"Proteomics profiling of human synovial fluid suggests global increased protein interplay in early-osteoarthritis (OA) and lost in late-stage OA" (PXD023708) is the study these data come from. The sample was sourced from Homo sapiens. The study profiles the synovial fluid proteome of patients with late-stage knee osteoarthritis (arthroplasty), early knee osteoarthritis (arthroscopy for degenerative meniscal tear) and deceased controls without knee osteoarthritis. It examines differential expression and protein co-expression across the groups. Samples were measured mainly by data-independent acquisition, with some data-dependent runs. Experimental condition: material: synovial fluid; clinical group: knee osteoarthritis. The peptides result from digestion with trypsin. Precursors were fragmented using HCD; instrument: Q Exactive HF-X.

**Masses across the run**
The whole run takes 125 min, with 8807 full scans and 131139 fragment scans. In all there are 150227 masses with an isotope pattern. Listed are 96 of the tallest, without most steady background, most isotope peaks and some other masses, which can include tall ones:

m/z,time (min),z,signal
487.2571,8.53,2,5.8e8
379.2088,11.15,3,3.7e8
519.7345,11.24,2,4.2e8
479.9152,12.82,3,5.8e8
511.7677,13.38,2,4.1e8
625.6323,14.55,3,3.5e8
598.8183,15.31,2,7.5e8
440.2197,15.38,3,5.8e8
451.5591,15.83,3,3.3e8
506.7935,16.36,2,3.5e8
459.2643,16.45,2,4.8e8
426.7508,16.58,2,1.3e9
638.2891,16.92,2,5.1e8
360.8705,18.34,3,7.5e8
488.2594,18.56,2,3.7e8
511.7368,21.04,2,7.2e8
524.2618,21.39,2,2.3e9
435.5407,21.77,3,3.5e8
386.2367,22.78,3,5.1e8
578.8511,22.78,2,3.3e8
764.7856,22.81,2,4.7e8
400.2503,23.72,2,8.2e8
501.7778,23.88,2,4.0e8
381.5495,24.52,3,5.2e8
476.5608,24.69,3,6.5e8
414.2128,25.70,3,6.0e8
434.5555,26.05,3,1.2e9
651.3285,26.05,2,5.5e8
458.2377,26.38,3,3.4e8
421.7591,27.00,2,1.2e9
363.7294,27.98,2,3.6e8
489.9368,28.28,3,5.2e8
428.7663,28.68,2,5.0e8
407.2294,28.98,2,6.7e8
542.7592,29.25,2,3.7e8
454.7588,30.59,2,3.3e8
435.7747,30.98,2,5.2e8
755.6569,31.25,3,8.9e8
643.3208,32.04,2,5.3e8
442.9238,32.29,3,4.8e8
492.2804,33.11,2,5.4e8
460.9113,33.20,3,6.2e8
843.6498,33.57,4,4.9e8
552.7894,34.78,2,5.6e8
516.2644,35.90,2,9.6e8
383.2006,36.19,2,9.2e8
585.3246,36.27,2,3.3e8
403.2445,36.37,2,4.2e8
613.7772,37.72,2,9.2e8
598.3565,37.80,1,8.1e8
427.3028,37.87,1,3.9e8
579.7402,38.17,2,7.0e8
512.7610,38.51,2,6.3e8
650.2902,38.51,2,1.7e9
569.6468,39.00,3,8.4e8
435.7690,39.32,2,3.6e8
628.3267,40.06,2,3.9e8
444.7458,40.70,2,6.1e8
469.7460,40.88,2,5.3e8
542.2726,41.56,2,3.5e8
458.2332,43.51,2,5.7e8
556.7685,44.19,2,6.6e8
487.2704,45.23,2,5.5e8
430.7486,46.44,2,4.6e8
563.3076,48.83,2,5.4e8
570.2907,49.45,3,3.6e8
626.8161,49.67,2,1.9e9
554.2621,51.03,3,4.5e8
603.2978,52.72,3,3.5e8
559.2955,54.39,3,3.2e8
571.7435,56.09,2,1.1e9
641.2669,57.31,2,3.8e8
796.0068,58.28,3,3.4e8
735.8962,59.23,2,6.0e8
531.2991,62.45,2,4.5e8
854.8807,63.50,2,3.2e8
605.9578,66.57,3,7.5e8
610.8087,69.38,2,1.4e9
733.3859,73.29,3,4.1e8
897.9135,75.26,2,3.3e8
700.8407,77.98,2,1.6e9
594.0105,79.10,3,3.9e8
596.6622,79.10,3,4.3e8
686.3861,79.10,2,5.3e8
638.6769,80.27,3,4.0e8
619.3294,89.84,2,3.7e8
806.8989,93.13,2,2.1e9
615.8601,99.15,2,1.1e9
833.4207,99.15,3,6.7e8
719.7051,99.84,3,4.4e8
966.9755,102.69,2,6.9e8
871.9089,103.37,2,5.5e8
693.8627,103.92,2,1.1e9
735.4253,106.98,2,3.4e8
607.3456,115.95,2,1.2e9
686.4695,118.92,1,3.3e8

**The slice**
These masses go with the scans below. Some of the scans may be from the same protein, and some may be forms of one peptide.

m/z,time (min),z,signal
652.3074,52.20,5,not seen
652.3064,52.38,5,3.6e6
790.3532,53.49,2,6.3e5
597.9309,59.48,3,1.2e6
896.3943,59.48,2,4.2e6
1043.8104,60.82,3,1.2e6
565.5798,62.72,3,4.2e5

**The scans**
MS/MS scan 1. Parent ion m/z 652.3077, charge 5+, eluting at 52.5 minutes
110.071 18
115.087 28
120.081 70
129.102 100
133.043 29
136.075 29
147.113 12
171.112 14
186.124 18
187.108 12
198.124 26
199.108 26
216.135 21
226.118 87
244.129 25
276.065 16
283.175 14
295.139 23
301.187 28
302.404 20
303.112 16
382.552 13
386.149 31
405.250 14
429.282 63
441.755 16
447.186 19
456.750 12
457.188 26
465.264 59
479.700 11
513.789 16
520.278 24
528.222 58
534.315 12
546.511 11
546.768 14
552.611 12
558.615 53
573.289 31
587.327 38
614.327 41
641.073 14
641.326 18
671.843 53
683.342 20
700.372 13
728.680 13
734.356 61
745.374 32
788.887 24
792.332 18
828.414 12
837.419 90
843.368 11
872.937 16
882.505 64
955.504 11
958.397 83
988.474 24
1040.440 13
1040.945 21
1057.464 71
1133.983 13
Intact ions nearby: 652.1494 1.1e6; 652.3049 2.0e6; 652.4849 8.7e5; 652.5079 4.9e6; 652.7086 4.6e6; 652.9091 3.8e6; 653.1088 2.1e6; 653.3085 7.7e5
Rank 1: KLYDYC(+57.02)DVPQC(+57.02)AAPSFDC(+57.02)GKPQVEPK(+57.02)K 0.65 / KLYDYC(+57.02)DVPQC(+57.02)AAPSFDC(+57.02)GKPQVEPKK(+57.02) 0.05 / something else 0.30
Too few site-determining ions to place the modification firmly.
Source protein: Plasminogen (PLG, P00747), if the peptide is right
Identified fragments, taking the likeliest candidate: 120.081: imm F; 129.102: y1-H2O+; 133.043: imm C(cam); 136.075: imm Y; 147.113: y1+; 186.124: GK internal; 198.124: PQ-CO internal; 226.118: PQ internal; 276.065: C(+57.02)D internal; 283.175: PK(+57.02) internal; 303.112: C(+57.02)AA internal; 386.149: PQC(+57.02) internal; 405.250: b3+; 429.282: y3+; 441.755: y7++; 447.186: PSFD internal; 457.188: PQC(+57.02)A internal; 479.700: b7++; 520.278: b4+; 528.222: PQC(+57.02)AA internal; 534.315: y9++; 558.615: y14+++; 614.327: y10++; 671.843: y11++; 683.342: b5+; 734.356: y19+++; 745.374: y12++; 788.887: y13++; 828.414: y14-H2O++; 837.419: y14++; 843.368: b6+; 872.937: y15++; 882.505: y7+; 958.397: b7+; 988.474: y17++; 1040.440: b8-NH3+; 1057.464: b8+

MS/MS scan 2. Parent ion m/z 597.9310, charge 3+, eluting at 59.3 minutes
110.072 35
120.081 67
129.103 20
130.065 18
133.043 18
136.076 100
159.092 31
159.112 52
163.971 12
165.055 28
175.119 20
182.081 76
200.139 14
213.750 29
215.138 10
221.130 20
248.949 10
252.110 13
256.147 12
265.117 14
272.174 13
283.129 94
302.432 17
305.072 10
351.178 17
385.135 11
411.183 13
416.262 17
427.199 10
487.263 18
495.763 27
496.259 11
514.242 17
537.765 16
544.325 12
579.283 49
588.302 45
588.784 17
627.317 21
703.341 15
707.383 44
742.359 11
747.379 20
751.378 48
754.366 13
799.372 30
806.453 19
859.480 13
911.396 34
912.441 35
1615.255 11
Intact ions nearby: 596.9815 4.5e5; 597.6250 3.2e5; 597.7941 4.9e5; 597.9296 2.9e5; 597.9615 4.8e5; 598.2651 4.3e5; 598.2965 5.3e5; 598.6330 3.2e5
Rank 1: PDGDVGGPWC(+57.02)YTTNPR 0.90
Source protein: Plasminogen (PLG, P00747)
Identified fragments: 133.043: imm C(cam); 136.076: imm Y; 159.092: imm W; 175.119: y1+; 272.174: y2+; 385.135: b4+; 487.263: y4+; 588.302: y5+; 751.378: y6+; 911.396: y7+

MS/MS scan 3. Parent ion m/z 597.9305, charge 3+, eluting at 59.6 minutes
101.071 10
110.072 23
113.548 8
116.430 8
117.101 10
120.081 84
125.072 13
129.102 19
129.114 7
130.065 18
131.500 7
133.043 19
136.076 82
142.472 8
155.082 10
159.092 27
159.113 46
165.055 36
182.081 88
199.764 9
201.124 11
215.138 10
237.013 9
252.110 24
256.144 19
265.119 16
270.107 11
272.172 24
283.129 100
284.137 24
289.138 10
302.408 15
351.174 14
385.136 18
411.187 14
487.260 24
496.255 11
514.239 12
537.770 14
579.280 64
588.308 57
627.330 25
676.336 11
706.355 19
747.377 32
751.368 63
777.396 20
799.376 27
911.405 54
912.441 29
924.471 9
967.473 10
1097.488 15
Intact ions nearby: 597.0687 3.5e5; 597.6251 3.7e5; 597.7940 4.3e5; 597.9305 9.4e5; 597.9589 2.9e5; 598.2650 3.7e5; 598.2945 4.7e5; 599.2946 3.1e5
Same precursor as scan 2 and at about the same time. The peaks in common include that scan's b4+, y2+, y4+, y5+, y6+ and y7+.
Rank 1: PDGDVGGPWC(+57.02)YTTNPR 0.99
Source protein: Plasminogen (PLG, P00747)
Identified fragments: 129.114: imm R; 133.043: imm C(cam); 136.076: imm Y; 159.092: imm W; 270.107: b3+; 272.172: y2+; 385.136: b4+; 487.260: y4+; 588.308: y5+; 751.368: y6+; 911.405: y7+; 1097.488: y8+

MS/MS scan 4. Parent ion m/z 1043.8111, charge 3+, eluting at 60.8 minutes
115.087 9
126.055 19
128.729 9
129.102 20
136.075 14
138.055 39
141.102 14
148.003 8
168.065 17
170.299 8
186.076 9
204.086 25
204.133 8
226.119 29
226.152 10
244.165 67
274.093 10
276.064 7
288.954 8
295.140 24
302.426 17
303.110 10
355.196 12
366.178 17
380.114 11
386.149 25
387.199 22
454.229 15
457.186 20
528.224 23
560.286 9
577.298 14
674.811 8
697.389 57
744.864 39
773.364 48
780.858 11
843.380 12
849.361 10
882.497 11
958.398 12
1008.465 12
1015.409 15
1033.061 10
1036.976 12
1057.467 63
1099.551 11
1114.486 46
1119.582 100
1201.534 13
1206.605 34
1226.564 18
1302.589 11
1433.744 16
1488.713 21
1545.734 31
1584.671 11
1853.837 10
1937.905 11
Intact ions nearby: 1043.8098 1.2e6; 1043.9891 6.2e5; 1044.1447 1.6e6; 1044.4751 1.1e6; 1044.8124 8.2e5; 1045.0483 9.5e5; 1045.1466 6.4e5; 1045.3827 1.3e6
Rank 1: KLYDYC(+57.02)DVPQC(+57.02)AAPSFDC(+57.02)GK(+57.02)PQVEPK 0.40 / something else 0.60
Source protein: Plasminogen (PLG, P00747), if the peptide is right
Identified fragments: 129.102: y1-H2O+; 136.075: imm Y; 226.152: y2-H2O+; 244.165: y2+; 303.110: C(+57.02)AA internal; 355.196: y3-H2O+; 386.149: PQC(+57.02) internal; 454.229: PQVE internal; 457.186: PQC(+57.02)A internal; 528.224: PQC(+57.02)AA internal; 697.389: y6+; 773.364: y13++; 843.380: b6+; 882.497: y7+; 958.398: b7+; 1036.976: y18++; 1057.467: b8+; 1099.551: y9+; 1545.734: y13+; 1584.671: b13+

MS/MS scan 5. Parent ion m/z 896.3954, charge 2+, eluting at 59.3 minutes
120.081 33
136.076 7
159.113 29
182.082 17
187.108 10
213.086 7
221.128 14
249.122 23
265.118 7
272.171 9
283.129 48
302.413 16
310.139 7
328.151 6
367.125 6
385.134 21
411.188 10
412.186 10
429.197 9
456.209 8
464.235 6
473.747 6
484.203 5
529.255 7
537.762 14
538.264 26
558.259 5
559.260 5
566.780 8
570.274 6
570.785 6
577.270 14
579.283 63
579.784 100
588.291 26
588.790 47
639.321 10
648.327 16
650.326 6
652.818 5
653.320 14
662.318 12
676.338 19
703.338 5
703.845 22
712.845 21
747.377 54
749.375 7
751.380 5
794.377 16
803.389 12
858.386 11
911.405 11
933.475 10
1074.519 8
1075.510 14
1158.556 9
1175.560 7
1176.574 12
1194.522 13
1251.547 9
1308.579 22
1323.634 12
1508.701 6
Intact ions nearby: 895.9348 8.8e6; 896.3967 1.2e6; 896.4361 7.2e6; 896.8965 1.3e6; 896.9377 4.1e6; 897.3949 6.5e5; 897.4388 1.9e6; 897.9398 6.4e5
The same neutral mass as scan 2, in a different charge state and at about the same time. Recurring here: that scan's b4+, y2+, y6+ and y7+.
Rank 1: PDGDVGGPWC(+57.02)YTTNPR 0.90
Source protein: Plasminogen (PLG, P00747)
Identified fragments: 136.076: imm Y; 213.086: b2+; 272.171: y2+; 367.125: b4-H2O+; 385.134: b4+; 456.209: a5+; 484.203: b5+; 751.380: y6+; 911.405: y7+; 1194.522: y9+; 1251.547: y10+; 1308.579: y11+

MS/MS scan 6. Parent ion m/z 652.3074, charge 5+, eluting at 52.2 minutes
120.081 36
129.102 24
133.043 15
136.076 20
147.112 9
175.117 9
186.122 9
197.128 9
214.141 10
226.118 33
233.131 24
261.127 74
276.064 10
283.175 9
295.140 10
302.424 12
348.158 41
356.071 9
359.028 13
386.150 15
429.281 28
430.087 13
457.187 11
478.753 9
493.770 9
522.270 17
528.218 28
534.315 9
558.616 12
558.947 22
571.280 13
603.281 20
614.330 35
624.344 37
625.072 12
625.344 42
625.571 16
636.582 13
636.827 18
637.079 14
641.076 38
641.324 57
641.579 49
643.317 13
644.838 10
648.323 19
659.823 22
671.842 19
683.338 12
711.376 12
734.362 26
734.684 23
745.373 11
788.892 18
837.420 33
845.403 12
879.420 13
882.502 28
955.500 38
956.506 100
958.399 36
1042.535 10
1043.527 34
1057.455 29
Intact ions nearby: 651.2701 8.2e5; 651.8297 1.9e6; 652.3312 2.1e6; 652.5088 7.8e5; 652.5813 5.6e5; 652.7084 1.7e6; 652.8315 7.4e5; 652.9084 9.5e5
Rank 1: KLYDYC(+57.02)DVPQC(+57.02)AAPSFDC(+57.02)GKPQVEPK(+57.02)K 0.40 / something else 0.60
Source protein: Plasminogen (PLG, P00747), if the peptide is right
Identified fragments: 120.081: imm F; 129.102: y1-H2O+; 133.043: imm C(cam); 136.076: imm Y; 147.112: y1+; 283.175: GKP internal; 386.150: PQC(+57.02) internal; 429.281: y3+; 457.187: PQC(+57.02)A internal; 534.315: y9++; 558.616: y14+++; 558.947: y14+++ isotope; 614.330: y10++; 671.842: y11++; 683.338: b5+; 734.362: y19+++; 745.373: y12++; 788.892: y13++; 837.420: y14++; 882.502: y7+; 958.399: b7+; 1057.455: b8+

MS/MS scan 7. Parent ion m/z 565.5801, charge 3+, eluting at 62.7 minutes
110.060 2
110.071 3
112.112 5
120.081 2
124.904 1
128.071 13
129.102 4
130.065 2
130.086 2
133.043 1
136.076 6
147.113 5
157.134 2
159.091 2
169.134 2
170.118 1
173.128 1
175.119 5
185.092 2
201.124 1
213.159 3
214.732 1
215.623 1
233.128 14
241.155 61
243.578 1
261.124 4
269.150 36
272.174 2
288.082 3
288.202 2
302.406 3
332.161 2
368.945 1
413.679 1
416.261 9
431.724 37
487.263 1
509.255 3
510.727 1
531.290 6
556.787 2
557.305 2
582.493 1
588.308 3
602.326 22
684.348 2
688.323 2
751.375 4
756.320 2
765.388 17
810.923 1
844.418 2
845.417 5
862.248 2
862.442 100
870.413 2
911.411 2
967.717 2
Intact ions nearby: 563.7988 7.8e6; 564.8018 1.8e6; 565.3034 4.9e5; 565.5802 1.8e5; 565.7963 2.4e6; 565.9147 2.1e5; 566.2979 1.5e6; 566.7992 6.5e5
Relative to scan 3, the neutral mass is about 97.05 Da lighter. Recurring here: that scan's y2+, y4+, y5+, y6+ and y7+. Moved by the same mass: that scan's b4+ to 288.082 (b3+ here).
Rank 1: DGDVGGPWC(+57.02)YTTNPR 0.80 / something else 0.20
Source protein: Plasminogen (PLG, P00747), if the peptide is right
Identified fragments: 133.043: imm C(cam); 136.076: imm Y; 159.091: imm W; 175.119: y1+; 272.174: y2+; 288.082: b3+; 487.263: y4+; 588.308: y5+; 751.375: y6+; 911.411: y7+

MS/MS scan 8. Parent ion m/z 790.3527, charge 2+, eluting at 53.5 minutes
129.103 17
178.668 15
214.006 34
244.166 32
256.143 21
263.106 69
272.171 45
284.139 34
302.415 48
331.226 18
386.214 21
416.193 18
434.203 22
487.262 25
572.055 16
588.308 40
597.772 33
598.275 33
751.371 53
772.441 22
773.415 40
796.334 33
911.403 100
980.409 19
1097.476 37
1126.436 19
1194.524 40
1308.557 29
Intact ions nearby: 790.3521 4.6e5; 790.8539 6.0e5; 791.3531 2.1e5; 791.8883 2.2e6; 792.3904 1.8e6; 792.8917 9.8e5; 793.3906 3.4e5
Against scan 3, the neutral mass is about 212.08 Da lighter. The peaks in common include that scan's y2+, y4+, y5+, y6+, y7+ and y8+.
Rank 1: GDVGGPWC(+57.02)YTTNPR 0.99
Source protein: Plasminogen (PLG, P00747)
Identified fragments: 256.143: PW-CO internal; 272.171: y2+; 284.139: PW internal; 386.214: y3+; 487.262: y4+; 588.308: y5+; 597.772: y9++; 598.275: y9++ isotope; 751.371: y6+; 911.403: y7+; 1097.476: y8+; 1194.524: y9+

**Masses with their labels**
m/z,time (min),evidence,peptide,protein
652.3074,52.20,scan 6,KLYDYC(+57.02)DVPQC(+57.02)AAPSFDC(+57.02)GKPQVEPK(+57.02)K (only a guess),"PLG, if the peptide is right"
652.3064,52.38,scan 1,KLYDYC(+57.02)DVPQC(+57.02)AAPSFDC(+57.02)GKPQVEPK(+57.02)K (uncertain),"PLG, if the peptide is right"
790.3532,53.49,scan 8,GDVGGPWC(+57.02)YTTNPR,PLG
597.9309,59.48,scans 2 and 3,PDGDVGGPWC(+57.02)YTTNPR,PLG
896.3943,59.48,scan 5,PDGDVGGPWC(+57.02)YTTNPR,PLG
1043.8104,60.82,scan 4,KLYDYC(+57.02)DVPQC(+57.02)AAPSFDC(+57.02)GK(+57.02)PQVEPK (only a guess),"PLG, if the peptide is right"
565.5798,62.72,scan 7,DGDVGGPWC(+57.02)YTTNPR (uncertain),"PLG, if the peptide is right"

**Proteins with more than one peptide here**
- Scans 2, 3, 5 and 8: 2 peptides of Plasminogen (PLG, P00747). These scans cover residues 534-549 of its 810 residues. Scans 1, 4, 6 and 7 may belong here too.